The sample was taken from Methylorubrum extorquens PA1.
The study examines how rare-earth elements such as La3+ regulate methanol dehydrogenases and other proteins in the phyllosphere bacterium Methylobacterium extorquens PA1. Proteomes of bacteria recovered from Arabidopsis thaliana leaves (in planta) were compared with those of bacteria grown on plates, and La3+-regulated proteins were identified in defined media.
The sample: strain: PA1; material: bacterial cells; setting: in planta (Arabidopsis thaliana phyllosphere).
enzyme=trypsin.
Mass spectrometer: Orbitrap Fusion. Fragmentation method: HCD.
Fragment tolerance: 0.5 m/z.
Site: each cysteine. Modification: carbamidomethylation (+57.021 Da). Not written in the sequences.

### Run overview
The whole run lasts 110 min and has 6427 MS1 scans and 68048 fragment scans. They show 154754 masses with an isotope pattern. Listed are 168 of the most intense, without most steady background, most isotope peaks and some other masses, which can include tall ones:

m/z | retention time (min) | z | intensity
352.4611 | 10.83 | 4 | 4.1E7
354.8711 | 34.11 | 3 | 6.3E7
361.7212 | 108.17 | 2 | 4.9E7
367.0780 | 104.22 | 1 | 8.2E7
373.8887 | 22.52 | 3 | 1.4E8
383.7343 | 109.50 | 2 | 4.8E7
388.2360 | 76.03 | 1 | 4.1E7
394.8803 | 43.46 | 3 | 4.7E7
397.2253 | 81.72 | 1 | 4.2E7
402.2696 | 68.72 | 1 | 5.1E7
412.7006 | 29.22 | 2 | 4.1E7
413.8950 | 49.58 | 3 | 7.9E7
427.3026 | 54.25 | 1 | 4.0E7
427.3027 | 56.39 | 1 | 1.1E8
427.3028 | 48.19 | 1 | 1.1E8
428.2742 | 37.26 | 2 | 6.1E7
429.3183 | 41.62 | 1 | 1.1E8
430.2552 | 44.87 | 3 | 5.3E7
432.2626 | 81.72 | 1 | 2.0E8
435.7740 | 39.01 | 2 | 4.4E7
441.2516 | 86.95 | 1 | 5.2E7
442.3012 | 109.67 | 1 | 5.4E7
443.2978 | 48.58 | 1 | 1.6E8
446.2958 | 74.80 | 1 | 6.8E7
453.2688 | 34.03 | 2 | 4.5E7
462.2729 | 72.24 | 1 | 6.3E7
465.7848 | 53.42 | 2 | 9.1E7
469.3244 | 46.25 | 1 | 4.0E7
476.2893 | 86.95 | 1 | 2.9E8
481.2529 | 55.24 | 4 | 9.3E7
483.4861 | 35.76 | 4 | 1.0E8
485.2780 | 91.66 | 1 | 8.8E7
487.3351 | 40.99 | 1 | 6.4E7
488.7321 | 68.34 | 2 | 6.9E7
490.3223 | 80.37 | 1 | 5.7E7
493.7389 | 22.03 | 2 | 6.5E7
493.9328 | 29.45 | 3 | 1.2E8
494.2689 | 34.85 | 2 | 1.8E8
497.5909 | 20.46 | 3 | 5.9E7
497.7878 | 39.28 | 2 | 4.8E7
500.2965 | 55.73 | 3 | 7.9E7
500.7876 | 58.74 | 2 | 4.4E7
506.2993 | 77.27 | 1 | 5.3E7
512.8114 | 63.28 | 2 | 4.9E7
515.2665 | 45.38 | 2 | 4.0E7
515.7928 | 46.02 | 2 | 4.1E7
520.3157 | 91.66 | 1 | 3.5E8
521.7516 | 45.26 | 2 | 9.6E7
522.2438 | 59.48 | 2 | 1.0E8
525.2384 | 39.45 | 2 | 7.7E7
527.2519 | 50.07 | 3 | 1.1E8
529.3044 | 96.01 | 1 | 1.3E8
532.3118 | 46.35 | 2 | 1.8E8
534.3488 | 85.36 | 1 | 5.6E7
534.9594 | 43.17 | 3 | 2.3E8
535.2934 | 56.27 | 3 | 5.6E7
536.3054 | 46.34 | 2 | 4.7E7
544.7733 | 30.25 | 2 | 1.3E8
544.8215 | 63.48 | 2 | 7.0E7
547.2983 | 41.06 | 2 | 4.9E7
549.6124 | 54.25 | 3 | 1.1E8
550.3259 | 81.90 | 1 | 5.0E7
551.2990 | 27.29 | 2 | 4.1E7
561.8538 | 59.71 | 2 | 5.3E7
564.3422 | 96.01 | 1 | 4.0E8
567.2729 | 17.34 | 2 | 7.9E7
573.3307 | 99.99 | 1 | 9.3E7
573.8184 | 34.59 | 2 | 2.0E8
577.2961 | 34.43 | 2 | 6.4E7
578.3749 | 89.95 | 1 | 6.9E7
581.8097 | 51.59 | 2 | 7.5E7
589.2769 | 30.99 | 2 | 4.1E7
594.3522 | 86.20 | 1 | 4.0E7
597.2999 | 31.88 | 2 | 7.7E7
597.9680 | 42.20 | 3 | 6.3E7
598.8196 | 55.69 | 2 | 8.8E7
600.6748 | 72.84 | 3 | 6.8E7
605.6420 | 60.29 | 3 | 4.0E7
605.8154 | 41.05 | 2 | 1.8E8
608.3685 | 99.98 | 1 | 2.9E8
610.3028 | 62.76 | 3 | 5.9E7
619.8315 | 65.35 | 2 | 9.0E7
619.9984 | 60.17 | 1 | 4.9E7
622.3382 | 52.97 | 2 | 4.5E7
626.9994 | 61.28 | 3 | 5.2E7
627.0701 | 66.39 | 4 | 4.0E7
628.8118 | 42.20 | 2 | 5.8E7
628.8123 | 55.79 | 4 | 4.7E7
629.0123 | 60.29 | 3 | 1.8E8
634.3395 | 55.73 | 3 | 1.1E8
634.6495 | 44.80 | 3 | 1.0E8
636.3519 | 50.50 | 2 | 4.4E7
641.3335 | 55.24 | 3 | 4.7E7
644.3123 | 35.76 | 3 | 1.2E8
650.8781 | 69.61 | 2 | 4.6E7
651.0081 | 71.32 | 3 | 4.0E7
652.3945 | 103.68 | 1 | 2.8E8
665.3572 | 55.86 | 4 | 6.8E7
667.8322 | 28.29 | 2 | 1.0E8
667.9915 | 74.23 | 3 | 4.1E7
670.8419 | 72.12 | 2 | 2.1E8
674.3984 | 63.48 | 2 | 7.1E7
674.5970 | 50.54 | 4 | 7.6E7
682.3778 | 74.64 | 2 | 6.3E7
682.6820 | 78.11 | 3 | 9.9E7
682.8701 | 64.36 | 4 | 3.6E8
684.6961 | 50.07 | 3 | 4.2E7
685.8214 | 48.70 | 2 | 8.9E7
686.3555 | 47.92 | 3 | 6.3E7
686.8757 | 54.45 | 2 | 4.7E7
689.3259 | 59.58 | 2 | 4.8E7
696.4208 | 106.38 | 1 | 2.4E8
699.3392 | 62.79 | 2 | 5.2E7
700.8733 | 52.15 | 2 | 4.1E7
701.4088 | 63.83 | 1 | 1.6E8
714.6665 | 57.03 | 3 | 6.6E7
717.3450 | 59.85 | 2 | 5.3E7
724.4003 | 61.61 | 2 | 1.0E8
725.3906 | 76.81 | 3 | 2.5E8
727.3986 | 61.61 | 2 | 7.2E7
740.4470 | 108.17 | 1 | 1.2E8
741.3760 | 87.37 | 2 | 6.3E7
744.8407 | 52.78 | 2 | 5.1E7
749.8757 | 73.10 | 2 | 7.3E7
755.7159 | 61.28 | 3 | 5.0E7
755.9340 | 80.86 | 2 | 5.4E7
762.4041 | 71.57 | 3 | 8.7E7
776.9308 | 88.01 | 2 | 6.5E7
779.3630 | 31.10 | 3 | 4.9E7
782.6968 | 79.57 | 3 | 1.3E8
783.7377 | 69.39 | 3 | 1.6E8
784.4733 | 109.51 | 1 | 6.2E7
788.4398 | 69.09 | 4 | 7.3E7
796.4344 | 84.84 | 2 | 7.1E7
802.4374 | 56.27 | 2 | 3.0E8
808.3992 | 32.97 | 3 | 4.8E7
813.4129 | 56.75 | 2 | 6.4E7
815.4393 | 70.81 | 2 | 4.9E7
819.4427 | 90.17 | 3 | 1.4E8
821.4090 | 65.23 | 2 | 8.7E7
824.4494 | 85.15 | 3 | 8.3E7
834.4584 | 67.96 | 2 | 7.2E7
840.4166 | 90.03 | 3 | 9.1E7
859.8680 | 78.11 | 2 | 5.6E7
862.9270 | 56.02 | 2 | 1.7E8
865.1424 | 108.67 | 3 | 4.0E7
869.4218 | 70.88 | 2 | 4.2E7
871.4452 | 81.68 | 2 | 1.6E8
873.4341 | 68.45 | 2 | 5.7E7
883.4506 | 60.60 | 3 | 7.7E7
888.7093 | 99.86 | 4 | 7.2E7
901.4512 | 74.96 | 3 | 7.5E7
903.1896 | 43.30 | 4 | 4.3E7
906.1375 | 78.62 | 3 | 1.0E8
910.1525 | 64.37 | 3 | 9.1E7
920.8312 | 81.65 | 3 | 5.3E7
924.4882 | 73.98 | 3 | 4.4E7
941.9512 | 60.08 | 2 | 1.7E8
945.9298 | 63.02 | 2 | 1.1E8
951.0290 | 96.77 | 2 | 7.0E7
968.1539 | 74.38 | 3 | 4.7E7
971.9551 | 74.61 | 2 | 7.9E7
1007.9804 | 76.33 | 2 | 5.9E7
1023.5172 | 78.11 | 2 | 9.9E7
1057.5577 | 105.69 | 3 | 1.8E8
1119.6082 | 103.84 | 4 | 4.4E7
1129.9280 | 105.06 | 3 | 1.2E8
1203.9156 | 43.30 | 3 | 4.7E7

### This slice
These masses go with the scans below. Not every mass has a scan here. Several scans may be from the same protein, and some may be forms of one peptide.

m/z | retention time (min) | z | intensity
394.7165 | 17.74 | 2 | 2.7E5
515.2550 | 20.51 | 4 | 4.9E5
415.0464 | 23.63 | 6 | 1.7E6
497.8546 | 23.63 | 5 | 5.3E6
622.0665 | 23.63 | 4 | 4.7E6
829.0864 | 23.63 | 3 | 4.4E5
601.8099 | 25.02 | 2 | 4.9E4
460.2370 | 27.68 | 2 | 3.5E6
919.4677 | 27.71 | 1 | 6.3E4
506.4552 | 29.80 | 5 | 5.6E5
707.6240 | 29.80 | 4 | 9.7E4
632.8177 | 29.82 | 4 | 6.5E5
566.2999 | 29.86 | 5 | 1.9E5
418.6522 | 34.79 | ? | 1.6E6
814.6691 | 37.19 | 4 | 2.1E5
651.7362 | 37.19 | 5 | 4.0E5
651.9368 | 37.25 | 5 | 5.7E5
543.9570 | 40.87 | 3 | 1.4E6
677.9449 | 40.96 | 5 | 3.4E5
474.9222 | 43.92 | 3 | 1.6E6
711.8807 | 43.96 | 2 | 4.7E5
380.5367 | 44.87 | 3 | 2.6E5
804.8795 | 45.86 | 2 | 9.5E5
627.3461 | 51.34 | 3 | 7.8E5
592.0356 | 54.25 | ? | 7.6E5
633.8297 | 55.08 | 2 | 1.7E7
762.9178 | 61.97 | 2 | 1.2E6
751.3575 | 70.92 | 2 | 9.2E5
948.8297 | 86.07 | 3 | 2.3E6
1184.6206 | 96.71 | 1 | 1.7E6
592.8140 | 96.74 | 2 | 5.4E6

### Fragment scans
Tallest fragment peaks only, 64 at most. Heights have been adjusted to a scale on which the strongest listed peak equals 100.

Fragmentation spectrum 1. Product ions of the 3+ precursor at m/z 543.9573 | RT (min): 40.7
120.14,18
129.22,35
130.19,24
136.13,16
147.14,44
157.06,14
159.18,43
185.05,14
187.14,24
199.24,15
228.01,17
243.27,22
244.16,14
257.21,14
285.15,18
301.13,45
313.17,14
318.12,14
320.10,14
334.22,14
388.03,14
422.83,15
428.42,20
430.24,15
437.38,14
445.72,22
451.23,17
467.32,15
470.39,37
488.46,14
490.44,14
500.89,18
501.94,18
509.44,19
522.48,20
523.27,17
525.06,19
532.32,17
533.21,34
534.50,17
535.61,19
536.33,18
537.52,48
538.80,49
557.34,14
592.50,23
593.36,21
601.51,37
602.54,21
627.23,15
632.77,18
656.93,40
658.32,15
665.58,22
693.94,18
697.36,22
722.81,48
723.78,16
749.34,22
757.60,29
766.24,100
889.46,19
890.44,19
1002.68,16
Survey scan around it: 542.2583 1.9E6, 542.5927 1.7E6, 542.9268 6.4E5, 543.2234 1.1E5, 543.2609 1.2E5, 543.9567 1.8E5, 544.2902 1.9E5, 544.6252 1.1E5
ID: VSNQQAIDTARDLAK [99%]
Protein: cysteine synthase (BK022_11395, A0A1S1P688, Methylorubrum extorquens)
Peak annotations: y1-H2O at 129.22, y1 at 147.14, a2 at 159.18, b2 at 187.14, b3 at 301.13, y3-H2O at 313.17, y7 2+ at 388.03, y8 2+ at 445.72, b9-H2O 2+ at 470.39, y10 2+ at 537.52, b5 at 557.34, y11 2+ at 601.51, y12 2+ at 665.58, y13 2+ at 722.81, y14 2+ at 766.24, y8 at 889.46, y9 at 1002.68

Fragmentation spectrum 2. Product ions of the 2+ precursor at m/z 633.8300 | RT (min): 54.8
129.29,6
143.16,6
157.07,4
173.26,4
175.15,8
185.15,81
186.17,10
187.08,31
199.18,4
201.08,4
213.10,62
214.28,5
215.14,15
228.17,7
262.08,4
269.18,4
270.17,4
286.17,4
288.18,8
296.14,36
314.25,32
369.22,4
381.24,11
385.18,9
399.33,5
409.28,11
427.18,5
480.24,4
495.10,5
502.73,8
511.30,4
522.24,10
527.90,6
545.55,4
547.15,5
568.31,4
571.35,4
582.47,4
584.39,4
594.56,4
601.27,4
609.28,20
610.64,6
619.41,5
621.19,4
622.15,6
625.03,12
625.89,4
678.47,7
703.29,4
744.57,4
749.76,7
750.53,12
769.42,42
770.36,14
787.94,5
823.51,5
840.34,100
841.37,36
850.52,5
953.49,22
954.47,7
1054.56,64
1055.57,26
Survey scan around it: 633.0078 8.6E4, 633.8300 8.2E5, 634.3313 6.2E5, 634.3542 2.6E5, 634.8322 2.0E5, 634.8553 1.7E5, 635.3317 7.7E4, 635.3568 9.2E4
ID: IVTIACSFAER [99%]
Protein: cysteine synthase (BK022_11395, A0A1S1P688, Methylorubrum extorquens)
Peak annotations: y1-H2O at 157.07, y1 at 175.15, a2 at 185.15, b2 at 213.10, b3-H2O or y5-H2O 2+ at 296.14, b3 at 314.25, y6 2+ at 385.18, a4 at 399.33, b4-H2O at 409.28, b4 at 427.18, y4 at 522.24, y9 2+ at 527.90, y5 at 609.28, parent-H2O 2+ at 625.03, y6 at 769.42, y6 iso1 at 770.36, y7 at 840.34, y7 iso1 at 841.37, y8 at 953.49, y8 iso1 at 954.47, y9 at 1054.56, y9 iso1 at 1055.57

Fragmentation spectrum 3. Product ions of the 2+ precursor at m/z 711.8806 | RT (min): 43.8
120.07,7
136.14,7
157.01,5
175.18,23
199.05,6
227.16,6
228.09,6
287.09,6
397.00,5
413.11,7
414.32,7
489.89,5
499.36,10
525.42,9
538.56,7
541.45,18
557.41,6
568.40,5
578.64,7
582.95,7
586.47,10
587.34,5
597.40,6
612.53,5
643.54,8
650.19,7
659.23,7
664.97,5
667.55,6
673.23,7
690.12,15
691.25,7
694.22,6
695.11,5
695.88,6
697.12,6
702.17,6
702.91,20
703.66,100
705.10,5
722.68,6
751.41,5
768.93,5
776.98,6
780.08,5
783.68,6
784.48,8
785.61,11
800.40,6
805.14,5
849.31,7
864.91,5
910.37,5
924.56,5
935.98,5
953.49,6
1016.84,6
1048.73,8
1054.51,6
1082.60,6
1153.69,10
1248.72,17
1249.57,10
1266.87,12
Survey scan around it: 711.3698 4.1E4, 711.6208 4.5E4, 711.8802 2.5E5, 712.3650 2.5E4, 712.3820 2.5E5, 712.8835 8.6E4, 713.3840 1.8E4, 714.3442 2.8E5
Compared with scan 2, the neutral mass is about 156.10 Da heavier. The peaks in common include that scan's y1, y8 and y9.
ID: RIVTIACSFAER [99%]
Protein: cysteine synthase (BK022_11395, A0A1S1P688, Methylorubrum extorquens)
Peak annotations: imm(F) at 120.07, y1 at 175.18, parent-H2O 2+ at 702.91, y6-H2O at 751.41, y8 at 953.49, b9 at 1048.73, y9 at 1054.51, y10 at 1153.69, b11 at 1248.72, b11 iso1 at 1249.57, y11 at 1266.87

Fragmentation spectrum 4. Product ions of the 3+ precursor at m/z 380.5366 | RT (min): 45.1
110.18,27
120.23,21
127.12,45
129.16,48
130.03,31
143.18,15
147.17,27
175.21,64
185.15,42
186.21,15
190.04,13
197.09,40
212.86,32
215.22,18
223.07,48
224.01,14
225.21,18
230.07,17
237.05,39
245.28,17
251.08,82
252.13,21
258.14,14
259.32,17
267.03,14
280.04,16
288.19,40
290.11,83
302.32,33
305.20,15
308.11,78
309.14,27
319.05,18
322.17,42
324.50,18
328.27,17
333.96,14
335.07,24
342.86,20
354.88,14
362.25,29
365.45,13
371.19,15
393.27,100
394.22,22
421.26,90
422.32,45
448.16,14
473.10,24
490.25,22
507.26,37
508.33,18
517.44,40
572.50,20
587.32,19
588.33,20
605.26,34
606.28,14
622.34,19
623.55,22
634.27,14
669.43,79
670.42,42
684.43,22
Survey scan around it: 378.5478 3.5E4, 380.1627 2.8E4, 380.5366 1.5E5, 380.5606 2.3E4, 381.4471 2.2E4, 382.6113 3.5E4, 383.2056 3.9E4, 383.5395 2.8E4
ID: HLGLPDNAFR [99%]
Protein: DUF4174 domain-containing protein (KEC54_12685, A0AAX3WLJ3, Methylorubrum extorquens)
Peak annotations: y1 at 175.21, a2 at 223.07, b2 at 251.08, b3-H2O at 290.11, y2-NH3 at 305.20, b3 at 308.11, y2 at 322.17, y3 at 393.27, y3 iso1 at 394.22, b4 at 421.26, y4-NH3 at 490.25, y4 at 507.26, y5 at 622.34

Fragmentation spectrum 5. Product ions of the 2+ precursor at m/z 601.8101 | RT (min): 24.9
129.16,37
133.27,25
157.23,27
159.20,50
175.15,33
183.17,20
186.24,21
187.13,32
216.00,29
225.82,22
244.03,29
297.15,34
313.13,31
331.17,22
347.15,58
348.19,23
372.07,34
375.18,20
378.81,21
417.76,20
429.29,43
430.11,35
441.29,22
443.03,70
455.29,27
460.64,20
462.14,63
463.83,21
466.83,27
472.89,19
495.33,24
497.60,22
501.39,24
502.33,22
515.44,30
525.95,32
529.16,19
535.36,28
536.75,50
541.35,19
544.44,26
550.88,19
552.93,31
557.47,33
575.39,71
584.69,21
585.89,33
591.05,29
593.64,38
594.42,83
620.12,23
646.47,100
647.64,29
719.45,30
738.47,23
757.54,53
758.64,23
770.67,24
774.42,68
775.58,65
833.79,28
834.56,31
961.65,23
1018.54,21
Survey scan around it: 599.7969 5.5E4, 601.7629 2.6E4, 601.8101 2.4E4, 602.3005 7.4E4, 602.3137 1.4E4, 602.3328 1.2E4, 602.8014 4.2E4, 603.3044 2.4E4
Against scan 1, this peptide measures about 427.24 Da lighter. The peaks in common include scan 1's b2 and b5. Shifted by that mass: scan 1's y8 to 462.14 (y4 here), y9 to 575.39 (y5 here).
ID: VSNQQAIDTAR [99%]
Protein: cysteine synthase (BK022_11395, A0A1S1P688, Methylorubrum extorquens)
Peak annotations: y1-H2O at 157.23, a2 at 159.20, y1 at 175.15, b2 at 187.13, y3 at 347.15, b4 at 429.29, y4 at 462.14, b5 at 557.47, y5 at 575.39, parent-NH3 2+ at 593.64, y6 at 646.47, y6 iso1 at 647.64, y7 at 774.42

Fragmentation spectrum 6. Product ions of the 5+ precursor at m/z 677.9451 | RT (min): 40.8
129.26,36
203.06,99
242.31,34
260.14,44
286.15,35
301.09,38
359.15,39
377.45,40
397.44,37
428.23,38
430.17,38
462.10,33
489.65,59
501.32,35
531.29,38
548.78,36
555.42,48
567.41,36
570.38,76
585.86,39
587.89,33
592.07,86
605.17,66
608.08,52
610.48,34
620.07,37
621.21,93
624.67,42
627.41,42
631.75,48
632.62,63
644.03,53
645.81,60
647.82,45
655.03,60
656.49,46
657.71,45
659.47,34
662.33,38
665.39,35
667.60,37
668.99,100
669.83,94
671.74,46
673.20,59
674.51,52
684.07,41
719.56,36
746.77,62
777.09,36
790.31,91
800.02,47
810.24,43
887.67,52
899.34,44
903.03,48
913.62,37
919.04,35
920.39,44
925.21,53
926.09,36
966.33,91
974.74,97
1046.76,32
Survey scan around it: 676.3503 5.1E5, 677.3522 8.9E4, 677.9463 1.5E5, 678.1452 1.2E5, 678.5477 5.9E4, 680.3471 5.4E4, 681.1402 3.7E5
ID: MVDASQIREHATVVGSDGGHVGTVDHVGKGEIK [90%]
Protein: Uncharacterized protein (BK022_00485, A0A1S1PAS7, Methylorubrum extorquens)
Peak annotations: a2 at 203.06, y2 at 260.14, parent-H2O 5+ at 674.51, y19 2+ at 925.21, y20 2+ at 974.74

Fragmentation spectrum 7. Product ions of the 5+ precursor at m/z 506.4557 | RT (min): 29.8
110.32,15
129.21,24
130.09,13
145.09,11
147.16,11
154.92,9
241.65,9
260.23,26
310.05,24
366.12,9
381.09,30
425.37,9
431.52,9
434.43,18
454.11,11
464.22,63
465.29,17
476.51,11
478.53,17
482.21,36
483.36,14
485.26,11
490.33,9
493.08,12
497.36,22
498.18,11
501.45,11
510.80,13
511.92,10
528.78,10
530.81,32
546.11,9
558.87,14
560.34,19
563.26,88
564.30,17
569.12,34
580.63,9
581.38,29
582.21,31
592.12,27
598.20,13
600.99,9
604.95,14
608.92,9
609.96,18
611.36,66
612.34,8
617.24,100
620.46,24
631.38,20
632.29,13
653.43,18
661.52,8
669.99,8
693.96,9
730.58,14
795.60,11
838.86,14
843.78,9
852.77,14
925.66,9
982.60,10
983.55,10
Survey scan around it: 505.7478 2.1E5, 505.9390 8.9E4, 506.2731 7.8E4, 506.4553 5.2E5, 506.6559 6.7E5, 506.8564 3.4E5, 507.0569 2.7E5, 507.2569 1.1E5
ID: [Carbamyl]-EHATVVGSDGGHVGTVDHVGKGEIK [90%]
Protein: Uncharacterized protein (BK022_00485, A0A1S1PAS7, Methylorubrum extorquens)
Peak annotations: a1 at 145.09, y1 at 147.16, b4 2+ at 241.65, y2 at 260.23, b2 at 310.05, b3 at 381.09, y8 2+ at 434.43, b4-H2O at 464.22, b4-H2O iso1 at 465.29, b4 at 482.21, b4 iso1 at 483.36, y16 3+ at 530.81, b5-H2O at 563.26, b5-H2O iso1 at 564.30, y17 3+ at 569.12, y19 3+ at 617.24, y12 2+ at 620.46, y6 at 631.38, y13 2+ at 669.99, y7 at 730.58, y16 2+ at 795.60, y9 at 982.60

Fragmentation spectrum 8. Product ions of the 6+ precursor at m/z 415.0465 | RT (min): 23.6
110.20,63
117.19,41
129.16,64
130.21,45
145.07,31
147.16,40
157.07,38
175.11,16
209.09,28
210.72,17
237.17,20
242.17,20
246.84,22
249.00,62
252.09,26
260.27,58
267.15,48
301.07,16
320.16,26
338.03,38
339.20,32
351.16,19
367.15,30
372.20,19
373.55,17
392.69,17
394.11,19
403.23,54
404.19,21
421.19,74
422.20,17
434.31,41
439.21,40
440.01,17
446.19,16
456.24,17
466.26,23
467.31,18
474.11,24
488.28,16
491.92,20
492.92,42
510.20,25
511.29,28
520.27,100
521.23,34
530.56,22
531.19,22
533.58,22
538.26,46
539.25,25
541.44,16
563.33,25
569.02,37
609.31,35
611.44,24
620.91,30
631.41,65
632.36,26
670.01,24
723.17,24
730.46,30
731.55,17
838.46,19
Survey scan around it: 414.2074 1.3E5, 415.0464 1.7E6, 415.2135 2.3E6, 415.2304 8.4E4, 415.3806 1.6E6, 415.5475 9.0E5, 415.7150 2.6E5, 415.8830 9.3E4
Against scan 7, this peptide measures about 43.01 Da lighter. Shared peaks include scan 7's y1, y2, y6, y7, y8 2+, y13 2+ and y17 3+. Shifted by that mass: that scan's b2 to 267.15, b3 to 338.03, b4 to 439.21.
ID: EHATVVGSDGGHVGTVDHVGKGEIK [99%]
Protein: Uncharacterized protein (BK022_00485, A0A1S1PAS7, Methylorubrum extorquens)
Peak annotations: imm(H) at 110.20, y1-H2O at 129.16, y1 at 147.16, y2-H2O at 242.17, y2 at 260.27, b2 at 267.15, b3-H2O at 320.16, b3 at 338.03, y3-NH3 at 372.20, b4-H2O at 421.19, b4-H2O iso1 at 422.20, y8 2+ at 434.31, b4 at 439.21, y4 at 446.19, y9 2+ at 491.92, y14 3+ at 492.92, b5-H2O at 520.27, b5-H2O iso1 at 521.23, b5 at 538.26, y10 2+ at 541.44, y17 3+ at 569.02, y6 at 631.41, y6 iso1 at 632.36, y13 2+ at 670.01, y7 at 730.46, y7 iso1 at 731.55

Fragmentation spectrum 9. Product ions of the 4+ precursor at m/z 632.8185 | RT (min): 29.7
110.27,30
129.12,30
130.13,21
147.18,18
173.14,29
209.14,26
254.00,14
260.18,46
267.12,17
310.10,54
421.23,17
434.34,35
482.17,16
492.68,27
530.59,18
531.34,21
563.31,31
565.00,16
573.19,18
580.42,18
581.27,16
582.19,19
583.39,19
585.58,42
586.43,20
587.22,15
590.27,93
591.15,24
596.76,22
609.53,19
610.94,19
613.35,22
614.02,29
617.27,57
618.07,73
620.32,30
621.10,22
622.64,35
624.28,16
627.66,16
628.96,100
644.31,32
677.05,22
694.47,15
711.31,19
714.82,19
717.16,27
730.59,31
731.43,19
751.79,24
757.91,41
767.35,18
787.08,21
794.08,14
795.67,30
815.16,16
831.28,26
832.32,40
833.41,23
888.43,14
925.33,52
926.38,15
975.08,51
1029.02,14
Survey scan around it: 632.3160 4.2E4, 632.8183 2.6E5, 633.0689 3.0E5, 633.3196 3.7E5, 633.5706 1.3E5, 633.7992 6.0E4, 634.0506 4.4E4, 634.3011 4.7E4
Same neutral mass as scan 7, at another charge and at about the same time. Shared peaks include scan 7's b4, y1, y2, y7, y8 2+, y12 2+, y16 2+ and y19 3+.
ID: [Carbamyl]-EHATVVGSDGGHVGTVDHVGKGEIK [70%] or something unlisted [30%]
Protein: Uncharacterized protein (BK022_00485, A0A1S1PAS7, Methylorubrum extorquens), if the peptide is right
Peak annotations: imm(H) at 110.27, y1-H2O at 129.12, y1 at 147.18, b1 at 173.14, y2 at 260.18, b2 at 310.10, y8 2+ at 434.34, b4 at 482.17, b5-H2O or y17-H2O 3+ at 563.31, y6-H2O at 613.35, y19 3+ at 617.27, y12 2+ at 620.32, y7 at 730.59, y7 iso1 at 731.43, y15 2+ at 767.35, y16 2+ at 795.67, b17 2+ at 831.28, y19 2+ at 925.33

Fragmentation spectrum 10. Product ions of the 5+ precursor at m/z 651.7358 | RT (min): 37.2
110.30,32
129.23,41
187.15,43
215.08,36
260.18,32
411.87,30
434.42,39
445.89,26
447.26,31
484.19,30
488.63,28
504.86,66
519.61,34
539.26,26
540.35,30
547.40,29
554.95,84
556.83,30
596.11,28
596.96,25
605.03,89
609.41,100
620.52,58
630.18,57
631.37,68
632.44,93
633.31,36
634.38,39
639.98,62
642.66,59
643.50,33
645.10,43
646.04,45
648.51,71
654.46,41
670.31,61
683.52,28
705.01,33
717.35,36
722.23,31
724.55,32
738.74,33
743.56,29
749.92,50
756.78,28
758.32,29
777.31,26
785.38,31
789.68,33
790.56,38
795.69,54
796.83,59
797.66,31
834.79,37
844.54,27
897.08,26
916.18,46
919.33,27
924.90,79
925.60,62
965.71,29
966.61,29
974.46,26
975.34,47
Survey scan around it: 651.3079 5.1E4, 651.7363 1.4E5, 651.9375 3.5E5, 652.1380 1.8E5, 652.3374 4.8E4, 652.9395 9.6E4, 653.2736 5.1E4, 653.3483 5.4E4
Relative to scan 6, this peptide measures about 131.05 Da lighter. The peaks in common include that scan's y2, y19 2+ and y20 2+.
ID: VDASQIREHATVVGSDGGHVGTVDHVGKGEIK [90%]
Protein: Uncharacterized protein (BK022_00485, A0A1S1PAS7, Methylorubrum extorquens)
Peak annotations: imm(H) at 110.30, a2 at 187.15, b2 at 215.08, y2 at 260.18, b11 2+ at 605.03, y6 at 631.37, b12 2+ at 654.46, y16 2+ at 795.69, y19 2+ at 924.90, y20 2+ at 974.46

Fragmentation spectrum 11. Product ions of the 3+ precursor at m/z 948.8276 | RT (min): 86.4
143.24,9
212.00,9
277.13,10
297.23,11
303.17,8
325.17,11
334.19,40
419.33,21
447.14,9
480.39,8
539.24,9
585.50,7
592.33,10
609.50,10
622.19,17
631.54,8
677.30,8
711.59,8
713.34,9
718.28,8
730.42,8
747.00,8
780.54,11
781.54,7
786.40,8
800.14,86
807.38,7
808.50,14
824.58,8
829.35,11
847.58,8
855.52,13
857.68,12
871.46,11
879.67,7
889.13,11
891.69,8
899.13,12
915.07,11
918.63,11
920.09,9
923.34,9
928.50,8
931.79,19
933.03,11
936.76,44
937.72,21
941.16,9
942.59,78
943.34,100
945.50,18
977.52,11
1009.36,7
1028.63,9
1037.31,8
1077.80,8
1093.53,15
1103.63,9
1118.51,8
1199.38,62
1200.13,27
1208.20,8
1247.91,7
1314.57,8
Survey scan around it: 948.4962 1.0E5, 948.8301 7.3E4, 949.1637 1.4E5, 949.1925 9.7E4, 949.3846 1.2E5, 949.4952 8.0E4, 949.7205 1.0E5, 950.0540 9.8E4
ID: FEGIPGGISTGGNVAAALELAGRPEFQGK via the M+1 peak [35%] or FEGIPGGISTGGNVAAALELAGRPEFQ[Deamidated]GK [10%] or something unlisted [55%]
Either deamidation, or the instrument picked a heavier isotope.
Protein: cysteine synthase (BK022_11395, A0A1S1P688, Methylorubrum extorquens), if the peptide is right
Peak annotations under the best match: b2 at 277.13, b3 at 334.19, b4 at 447.14, b10 2+ at 480.39, y25 3+ at 800.14, b18 2+ at 807.38, y16 2+ at 829.35, b19 2+ at 871.46, y8 at 918.63, parent-H2O 3+ at 942.59, y19 2+ at 943.34, y21 2+ at 1037.31, y22 2+ at 1093.53, b24 2+ at 1118.51, y25 2+ at 1199.38

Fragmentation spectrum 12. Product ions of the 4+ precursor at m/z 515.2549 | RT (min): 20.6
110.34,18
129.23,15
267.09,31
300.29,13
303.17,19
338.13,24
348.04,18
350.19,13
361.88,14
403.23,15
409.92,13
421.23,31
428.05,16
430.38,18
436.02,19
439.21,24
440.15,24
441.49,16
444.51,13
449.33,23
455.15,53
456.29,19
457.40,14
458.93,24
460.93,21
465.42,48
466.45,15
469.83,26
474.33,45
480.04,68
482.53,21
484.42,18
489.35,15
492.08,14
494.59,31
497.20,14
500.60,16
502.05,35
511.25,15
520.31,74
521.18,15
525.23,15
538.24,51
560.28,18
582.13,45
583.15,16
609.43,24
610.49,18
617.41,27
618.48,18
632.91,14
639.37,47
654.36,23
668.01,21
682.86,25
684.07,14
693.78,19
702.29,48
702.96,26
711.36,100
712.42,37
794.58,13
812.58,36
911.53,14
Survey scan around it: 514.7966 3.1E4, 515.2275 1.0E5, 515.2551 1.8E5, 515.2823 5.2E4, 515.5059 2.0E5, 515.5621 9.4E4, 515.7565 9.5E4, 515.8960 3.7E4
Relative to scan 8, the neutral mass is about 427.24 Da lighter. The peaks in common include scan 8's b2, b3, b4 and b5. Moved by the same mass: that scan's y7 to 303.17 (y3 here).
ID: EHATVVGSDGGHVGTVDHVGK [99%]
Protein: Uncharacterized protein (BK022_00485, A0A1S1PAS7, Methylorubrum extorquens)
Peak annotations: b2 at 267.09, y3 at 303.17, b3 at 338.13, b4 at 439.21, b16 3+ at 502.05, y10 2+ at 525.23, b5 at 538.24, y12 2+ at 582.13, y13 2+ at 639.37, y6 at 654.36, y14 2+ at 682.86, b15-H2O 2+ at 693.78, y15 2+ at 711.36, y8 at 812.58, y9 at 911.53

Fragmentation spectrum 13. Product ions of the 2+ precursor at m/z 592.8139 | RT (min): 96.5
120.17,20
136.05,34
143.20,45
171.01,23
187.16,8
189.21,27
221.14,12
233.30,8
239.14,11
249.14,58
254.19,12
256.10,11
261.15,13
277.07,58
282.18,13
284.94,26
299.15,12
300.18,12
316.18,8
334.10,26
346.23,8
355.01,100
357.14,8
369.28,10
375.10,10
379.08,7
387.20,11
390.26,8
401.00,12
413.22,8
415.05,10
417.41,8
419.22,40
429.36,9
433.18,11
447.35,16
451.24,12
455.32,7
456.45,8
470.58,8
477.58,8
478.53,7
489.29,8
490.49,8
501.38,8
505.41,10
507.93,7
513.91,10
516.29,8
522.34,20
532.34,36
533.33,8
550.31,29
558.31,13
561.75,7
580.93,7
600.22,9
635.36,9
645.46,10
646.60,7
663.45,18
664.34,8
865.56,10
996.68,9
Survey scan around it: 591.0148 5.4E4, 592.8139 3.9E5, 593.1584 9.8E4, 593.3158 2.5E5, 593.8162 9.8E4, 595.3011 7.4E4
ID: YISSVLFEGIG [99%]
Protein: cysteine synthase (BK022_11395, A0A1S1P688, Methylorubrum extorquens)
Peak annotations: imm(F) at 120.17, y2 at 189.21, a2 at 249.14, b2 at 277.07, b3-H2O at 346.23, y4-H2O at 357.14, y4 at 375.10, b4-H2O at 433.18, b4 at 451.24, y5 at 522.34, b5-H2O at 532.34, b5 at 550.31, y6 at 635.36, b6-H2O at 645.46, b6 at 663.45, b6 iso1 at 664.34, b9 at 996.68

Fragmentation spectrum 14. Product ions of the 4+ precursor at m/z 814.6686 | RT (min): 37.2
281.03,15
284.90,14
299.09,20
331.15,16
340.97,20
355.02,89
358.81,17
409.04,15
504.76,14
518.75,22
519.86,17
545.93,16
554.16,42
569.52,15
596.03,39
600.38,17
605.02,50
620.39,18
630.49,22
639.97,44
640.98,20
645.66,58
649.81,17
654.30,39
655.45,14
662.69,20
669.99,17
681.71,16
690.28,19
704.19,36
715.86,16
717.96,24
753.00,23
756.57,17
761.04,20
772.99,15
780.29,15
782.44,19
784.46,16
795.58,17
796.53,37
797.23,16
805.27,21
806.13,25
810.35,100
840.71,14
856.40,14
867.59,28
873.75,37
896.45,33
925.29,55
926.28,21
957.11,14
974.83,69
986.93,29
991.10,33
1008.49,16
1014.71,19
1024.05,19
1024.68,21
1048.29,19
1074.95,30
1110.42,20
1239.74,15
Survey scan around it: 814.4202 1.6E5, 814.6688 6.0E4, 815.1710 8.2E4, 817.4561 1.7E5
ID: VDASQIREHATVVGSDGGHVGTVDHVGKGEIK via the M+1 peak [90%]
Protein: Uncharacterized protein (BK022_00485, A0A1S1PAS7, Methylorubrum extorquens)
Peak annotations: b9 2+ at 518.75, b10 2+ at 554.16, b11 2+ at 605.02, y12 2+ at 620.39, b19 3+ at 639.97, b12 2+ at 654.30, y13 2+ at 669.99, b13 2+ at 704.19, y16 2+ at 795.58, y8 at 867.59, y18 2+ at 896.45, y19 2+ at 925.29, y20 2+ at 974.83, y21 2+ at 1024.05, y22 2+ at 1074.95, y23 2+ at 1110.42, y12 at 1239.74

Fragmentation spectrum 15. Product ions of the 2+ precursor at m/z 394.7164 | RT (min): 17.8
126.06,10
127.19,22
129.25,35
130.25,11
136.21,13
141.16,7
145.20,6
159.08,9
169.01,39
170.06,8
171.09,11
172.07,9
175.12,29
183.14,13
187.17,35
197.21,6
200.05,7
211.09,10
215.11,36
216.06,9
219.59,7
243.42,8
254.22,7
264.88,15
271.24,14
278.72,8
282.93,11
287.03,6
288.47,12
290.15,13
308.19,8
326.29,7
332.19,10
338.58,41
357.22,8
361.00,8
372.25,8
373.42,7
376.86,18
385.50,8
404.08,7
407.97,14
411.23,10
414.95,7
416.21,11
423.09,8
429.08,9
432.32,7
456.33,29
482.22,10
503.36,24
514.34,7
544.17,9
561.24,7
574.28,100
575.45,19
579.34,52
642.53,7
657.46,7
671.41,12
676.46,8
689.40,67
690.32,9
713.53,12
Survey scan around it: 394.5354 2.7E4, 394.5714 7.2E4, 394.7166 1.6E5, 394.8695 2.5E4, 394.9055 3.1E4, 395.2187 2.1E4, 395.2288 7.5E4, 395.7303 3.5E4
ID: VDASQIR [99%]
Protein: Uncharacterized protein (BK022_00485, A0A1S1PAS7, Methylorubrum extorquens)
Peak annotations: y1 at 175.12, a2 at 187.17, b2-H2O at 197.21, b2 at 215.11, y2-NH3 at 271.24, y3 at 416.21, y4 at 503.36, y5 at 574.28, y5 iso1 at 575.45, y6 at 689.40, y6 iso1 at 690.32

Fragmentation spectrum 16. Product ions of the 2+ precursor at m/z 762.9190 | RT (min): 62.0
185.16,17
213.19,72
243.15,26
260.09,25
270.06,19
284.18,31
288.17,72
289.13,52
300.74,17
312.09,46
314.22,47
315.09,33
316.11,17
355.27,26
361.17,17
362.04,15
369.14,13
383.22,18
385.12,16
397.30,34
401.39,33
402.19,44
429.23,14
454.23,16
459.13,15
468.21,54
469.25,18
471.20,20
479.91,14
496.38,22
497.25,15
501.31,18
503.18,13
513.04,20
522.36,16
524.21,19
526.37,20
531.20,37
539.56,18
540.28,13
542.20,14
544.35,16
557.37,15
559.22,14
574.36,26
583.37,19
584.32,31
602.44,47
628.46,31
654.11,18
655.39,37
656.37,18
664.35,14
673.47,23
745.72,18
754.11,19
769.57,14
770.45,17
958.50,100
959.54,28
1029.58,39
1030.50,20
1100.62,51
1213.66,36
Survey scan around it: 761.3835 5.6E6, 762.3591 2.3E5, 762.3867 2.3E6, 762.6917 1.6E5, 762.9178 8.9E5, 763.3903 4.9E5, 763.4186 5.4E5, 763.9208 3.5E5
ID: VLVLAAPDGDDAQLK [99%]
Protein: DUF4174 domain-containing protein (KEC54_12685, A0AAX3WLJ3, Methylorubrum extorquens)
Peak annotations: a2 at 185.16, b2 at 213.19, y2 at 260.09, a3 at 284.18, y9 2+ at 479.91, b5 at 496.38, y5-NH3 at 557.37, y5 at 574.36, b7 at 664.35, parent-H2O 2+ at 754.11, y9 at 958.50, y9 iso1 at 959.54, y10 at 1029.58, y10 iso1 at 1030.50, y11 at 1100.62, y12 at 1213.66

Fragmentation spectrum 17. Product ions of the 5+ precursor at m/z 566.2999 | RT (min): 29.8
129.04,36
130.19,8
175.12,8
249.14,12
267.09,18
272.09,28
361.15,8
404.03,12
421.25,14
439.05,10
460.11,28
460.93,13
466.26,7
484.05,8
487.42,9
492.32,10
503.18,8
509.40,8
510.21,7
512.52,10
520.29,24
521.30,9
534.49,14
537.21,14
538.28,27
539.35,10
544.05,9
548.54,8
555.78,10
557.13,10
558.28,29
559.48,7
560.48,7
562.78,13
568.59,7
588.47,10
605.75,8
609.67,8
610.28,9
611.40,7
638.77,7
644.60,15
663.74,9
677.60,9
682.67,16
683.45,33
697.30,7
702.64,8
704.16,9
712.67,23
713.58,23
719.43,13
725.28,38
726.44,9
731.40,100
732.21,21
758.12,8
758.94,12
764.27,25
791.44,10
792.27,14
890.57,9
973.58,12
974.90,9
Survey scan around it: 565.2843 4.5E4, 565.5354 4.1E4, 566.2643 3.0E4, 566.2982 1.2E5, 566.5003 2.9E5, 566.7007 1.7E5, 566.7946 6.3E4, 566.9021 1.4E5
Against scan 8, the neutral mass is about 342.23 Da heavier. Recurring here: that scan's b2, b4 and b5. Moved by the same mass, divided by the ion's charge: scan 8's y6 to 973.58 (y9 here), y17 3+ to 683.45 (y20 3+ here).
ID: EHATVVGSDGGHVGTVDHVGKGEIKLTK [90%]
Protein: Uncharacterized protein (BK022_00485, A0A1S1PAS7, Methylorubrum extorquens)
Peak annotations: y1-H2O at 129.04, b2-H2O at 249.14, b2 at 267.09, y3 at 361.15, b4-H2O at 421.25, b4 at 439.05, y9 2+ at 487.42, b5-H2O at 520.29, b5-H2O iso1 at 521.30, b5 at 538.28, b5 iso1 at 539.35, parent-H2O 5+ at 562.78, y20 3+ at 683.45, b15 2+ at 702.64, y22-H2O 3+ at 725.28, y6 at 731.40, y6 iso1 at 732.21, y15 2+ at 791.44, y9 at 973.58

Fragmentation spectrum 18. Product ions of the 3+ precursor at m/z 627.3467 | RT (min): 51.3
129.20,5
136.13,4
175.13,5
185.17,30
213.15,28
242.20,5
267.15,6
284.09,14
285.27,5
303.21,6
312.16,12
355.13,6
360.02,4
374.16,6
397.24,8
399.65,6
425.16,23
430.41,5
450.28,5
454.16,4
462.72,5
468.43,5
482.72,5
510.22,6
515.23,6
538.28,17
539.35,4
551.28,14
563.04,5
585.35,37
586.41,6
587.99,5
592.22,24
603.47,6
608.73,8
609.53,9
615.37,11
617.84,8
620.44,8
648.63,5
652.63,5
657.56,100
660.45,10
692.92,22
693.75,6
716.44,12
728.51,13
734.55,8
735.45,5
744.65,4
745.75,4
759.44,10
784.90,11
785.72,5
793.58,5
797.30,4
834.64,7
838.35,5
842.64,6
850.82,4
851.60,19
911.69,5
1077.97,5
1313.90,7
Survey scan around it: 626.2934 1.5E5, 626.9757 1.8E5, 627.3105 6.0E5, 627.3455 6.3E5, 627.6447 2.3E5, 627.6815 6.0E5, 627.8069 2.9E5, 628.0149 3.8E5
Against scan 16, this peptide measures about 355.19 Da heavier. The peaks in common include scan 16's b2. Moved by the same mass, divided by the ion's charge: scan 16's y2 to 615.37 (y5 here), y9 2+ to 657.56 (y12 2+ here).
ID: VLVLAAPDGDDAQLKAQR [99%]
Protein: DUF4174 domain-containing protein (KEC54_12685, A0AAX3WLJ3, Methylorubrum extorquens)
Peak annotations: y1 at 175.13, a2 at 185.17, b2 at 213.15, b6 2+ or a3 at 284.09, y2 at 303.21, b3 at 312.16, y3 at 374.16, b4 at 425.16, y10 2+ at 551.28, y11 2+ at 608.73, y5 at 615.37, y12 2+ at 657.56, y13 2+ at 692.92, y14 2+ at 728.51, y15 2+ at 784.90, y16 2+ at 834.64

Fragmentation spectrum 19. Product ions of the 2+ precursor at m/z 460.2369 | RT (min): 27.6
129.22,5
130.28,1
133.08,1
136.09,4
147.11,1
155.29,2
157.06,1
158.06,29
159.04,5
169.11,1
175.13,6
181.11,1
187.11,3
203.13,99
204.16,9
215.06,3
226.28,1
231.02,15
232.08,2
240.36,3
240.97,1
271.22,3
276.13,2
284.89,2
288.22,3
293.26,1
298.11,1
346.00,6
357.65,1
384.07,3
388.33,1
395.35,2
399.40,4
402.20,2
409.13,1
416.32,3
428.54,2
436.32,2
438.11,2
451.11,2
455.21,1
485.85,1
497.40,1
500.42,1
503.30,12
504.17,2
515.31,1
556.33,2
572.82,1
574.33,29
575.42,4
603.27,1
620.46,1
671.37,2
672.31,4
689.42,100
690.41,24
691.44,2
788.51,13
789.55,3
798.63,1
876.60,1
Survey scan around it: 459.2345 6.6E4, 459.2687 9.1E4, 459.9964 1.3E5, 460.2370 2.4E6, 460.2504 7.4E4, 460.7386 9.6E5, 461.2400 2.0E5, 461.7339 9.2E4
Relative to scan 15, this peptide measures about 131.04 Da heavier. The peaks in common include that scan's y1, y3, y4, y5 and y6.
ID: MVDASQIR [99%]
Protein: Uncharacterized protein (BK022_00485, A0A1S1PAS7, Methylorubrum extorquens)
Peak annotations: y1-NH3 at 158.06, y1 at 175.13, a2 at 203.13, b2 at 231.02, y2-NH3 at 271.22, y2 at 288.22, y3 at 416.32, y4 at 503.30, y5 at 574.33, y5 iso1 at 575.42, y6-H2O at 671.37, y6-NH3 at 672.31, y6 at 689.42, y6 iso1 at 690.41, y7 at 788.51, y7 iso1 at 789.55

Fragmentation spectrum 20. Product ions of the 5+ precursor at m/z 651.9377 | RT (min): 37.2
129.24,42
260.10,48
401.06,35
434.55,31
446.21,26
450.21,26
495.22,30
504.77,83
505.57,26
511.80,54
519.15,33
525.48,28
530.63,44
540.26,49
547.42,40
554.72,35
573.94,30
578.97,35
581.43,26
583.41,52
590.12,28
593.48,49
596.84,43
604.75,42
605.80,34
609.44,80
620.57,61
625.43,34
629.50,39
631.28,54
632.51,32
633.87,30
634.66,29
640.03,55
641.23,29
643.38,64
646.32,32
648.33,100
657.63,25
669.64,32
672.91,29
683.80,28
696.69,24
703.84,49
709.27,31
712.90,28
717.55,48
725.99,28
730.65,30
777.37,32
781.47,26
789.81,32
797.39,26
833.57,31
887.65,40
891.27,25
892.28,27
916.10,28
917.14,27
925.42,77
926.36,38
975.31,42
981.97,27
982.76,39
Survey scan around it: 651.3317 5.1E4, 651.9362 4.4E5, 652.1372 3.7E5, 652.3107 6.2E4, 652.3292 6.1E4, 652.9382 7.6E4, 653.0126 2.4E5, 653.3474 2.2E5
ID: VDASQIREHATVVGSDGGHVGTVDHVGKGEIK via the M+1 peak [99%]
Protein: Uncharacterized protein (BK022_00485, A0A1S1PAS7, Methylorubrum extorquens)
Peak annotations: y2 at 260.10, y4 at 446.21, b8 2+ at 450.21, b11 2+ at 604.75, y6 at 631.28, parent-H2O 5+ at 648.33, b20 3+ at 672.91, b13 2+ at 703.84, b16 2+ at 833.57, y19-H2O 2+ at 916.10, y19 2+ at 925.42

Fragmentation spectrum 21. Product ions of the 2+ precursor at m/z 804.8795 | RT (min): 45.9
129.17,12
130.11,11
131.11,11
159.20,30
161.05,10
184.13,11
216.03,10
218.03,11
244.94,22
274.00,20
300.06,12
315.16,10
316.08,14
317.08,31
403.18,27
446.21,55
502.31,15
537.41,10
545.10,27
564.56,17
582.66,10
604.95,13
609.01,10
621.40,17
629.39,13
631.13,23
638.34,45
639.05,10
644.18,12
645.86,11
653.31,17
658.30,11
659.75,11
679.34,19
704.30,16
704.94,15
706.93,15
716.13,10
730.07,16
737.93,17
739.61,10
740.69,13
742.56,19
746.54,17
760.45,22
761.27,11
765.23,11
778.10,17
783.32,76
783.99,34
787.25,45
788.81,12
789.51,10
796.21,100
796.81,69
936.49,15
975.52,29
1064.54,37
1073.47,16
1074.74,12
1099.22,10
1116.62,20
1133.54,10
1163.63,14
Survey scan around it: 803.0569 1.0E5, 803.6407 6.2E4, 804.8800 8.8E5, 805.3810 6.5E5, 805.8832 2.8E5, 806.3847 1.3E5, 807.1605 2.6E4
ID: [Carbamyl]-SADEVKKEWSTSGAA [85%] or something unlisted [15%]
Protein: Uncharacterized protein (BK022_00485, A0A1S1PAS7, Methylorubrum extorquens)
Peak annotations: b1 at 131.11, imm(W) at 159.20, y2 at 161.05, b2-H2O at 184.13, y3 at 218.03, b3 at 317.08, b4 at 446.21, b5 at 545.10, y7 at 679.34, b7-H2O at 783.32, parent-H2O 2+ at 796.21, parent-NH3 2+ at 796.81, y9 at 936.49, y10 at 1064.54, b9 at 1116.62, y11 at 1163.63

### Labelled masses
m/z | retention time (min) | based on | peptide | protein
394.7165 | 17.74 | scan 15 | VDASQIR | Uncharacterized protein (A0A1S1PAS7)
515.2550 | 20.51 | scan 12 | EHATVVGSDGGHVGTVDHVGK | Uncharacterized protein (A0A1S1PAS7)
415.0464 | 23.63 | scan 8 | EHATVVGSDGGHVGTVDHVGKGEIK | Uncharacterized protein (A0A1S1PAS7)
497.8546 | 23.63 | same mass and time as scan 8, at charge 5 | EHATVVGSDGGHVGTVDHVGKGEIK | Uncharacterized protein (A0A1S1PAS7)
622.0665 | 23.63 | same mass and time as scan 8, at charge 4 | EHATVVGSDGGHVGTVDHVGKGEIK | Uncharacterized protein (A0A1S1PAS7)
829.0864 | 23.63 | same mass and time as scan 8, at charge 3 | EHATVVGSDGGHVGTVDHVGKGEIK | Uncharacterized protein (A0A1S1PAS7)
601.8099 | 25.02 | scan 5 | VSNQQAIDTAR | cysteine synthase (A0A1S1P688)
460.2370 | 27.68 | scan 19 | MVDASQIR | Uncharacterized protein (A0A1S1PAS7)
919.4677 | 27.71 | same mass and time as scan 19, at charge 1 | MVDASQIR | Uncharacterized protein (A0A1S1PAS7)
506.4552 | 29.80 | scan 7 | [Carbamyl]-EHATVVGSDGGHVGTVDHVGKGEIK | Uncharacterized protein (A0A1S1PAS7)
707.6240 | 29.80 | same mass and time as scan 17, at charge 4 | EHATVVGSDGGHVGTVDHVGKGEIKLTK | Uncharacterized protein (A0A1S1PAS7)
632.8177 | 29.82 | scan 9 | [Carbamyl]-EHATVVGSDGGHVGTVDHVGKGEIK (uncertain) | Uncharacterized protein (A0A1S1PAS7), if the peptide is right
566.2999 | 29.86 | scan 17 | EHATVVGSDGGHVGTVDHVGKGEIKLTK | Uncharacterized protein (A0A1S1PAS7)
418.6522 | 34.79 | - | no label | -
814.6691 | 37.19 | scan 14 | VDASQIREHATVVGSDGGHVGTVDHVGKGEIK via the M+1 peak | Uncharacterized protein (A0A1S1PAS7)
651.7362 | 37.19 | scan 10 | VDASQIREHATVVGSDGGHVGTVDHVGKGEIK | Uncharacterized protein (A0A1S1PAS7)
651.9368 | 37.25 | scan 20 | VDASQIREHATVVGSDGGHVGTVDHVGKGEIK via the M+1 peak | Uncharacterized protein (A0A1S1PAS7)
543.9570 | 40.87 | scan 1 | VSNQQAIDTARDLAK | cysteine synthase (A0A1S1P688)
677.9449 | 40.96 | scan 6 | MVDASQIREHATVVGSDGGHVGTVDHVGKGEIK | Uncharacterized protein (A0A1S1PAS7)
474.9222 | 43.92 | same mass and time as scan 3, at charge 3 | RIVTIACSFAER | cysteine synthase (A0A1S1P688)
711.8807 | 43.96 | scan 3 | RIVTIACSFAER | cysteine synthase (A0A1S1P688)
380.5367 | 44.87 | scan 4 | HLGLPDNAFR | DUF4174 domain-containing protein (A0AAX3WLJ3)
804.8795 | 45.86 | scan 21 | [Carbamyl]-SADEVKKEWSTSGAA | Uncharacterized protein (A0A1S1PAS7)
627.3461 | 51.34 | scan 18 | VLVLAAPDGDDAQLKAQR | DUF4174 domain-containing protein (A0AAX3WLJ3)
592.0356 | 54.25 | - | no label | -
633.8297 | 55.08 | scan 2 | IVTIACSFAER | cysteine synthase (A0A1S1P688)
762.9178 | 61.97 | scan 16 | VLVLAAPDGDDAQLK | DUF4174 domain-containing protein (A0AAX3WLJ3)
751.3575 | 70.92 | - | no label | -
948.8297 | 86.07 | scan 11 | FEGIPGGISTGGNVAAALELAGRPEFQGK via the M+1 peak (only a guess) | cysteine synthase (A0A1S1P688), if the peptide is right
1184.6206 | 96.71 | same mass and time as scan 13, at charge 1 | YISSVLFEGIG | cysteine synthase (A0A1S1P688)
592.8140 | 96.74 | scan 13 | YISSVLFEGIG | cysteine synthase (A0A1S1P688)

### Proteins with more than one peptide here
- Scans 1, 2, 3, 5 and 13: 5 peptides of cysteine synthase (BK022_11395, A0A1S1P688, Methylorubrum extorquens). These scans cover residues 260-274 and 304-326 of its 326 residues. Scan 11 may belong here too.
- Scans 4, 16 and 18: 3 peptides of DUF4174 domain-containing protein (KEC54_12685, A0AAX3WLJ3, Methylorubrum extorquens). These scans cover residues 36-53 and 86-95 of its 135 residues.
- Scans 6, 7, 8, 10, 12, 14, 15, 17, 19, 20 and 21: 8 peptides of Uncharacterized protein (BK022_00485, A0A1S1PAS7, Methylorubrum extorquens). These scans cover residues 1-36 and 66-80 of its 80 residues. Scan 9 may belong here too.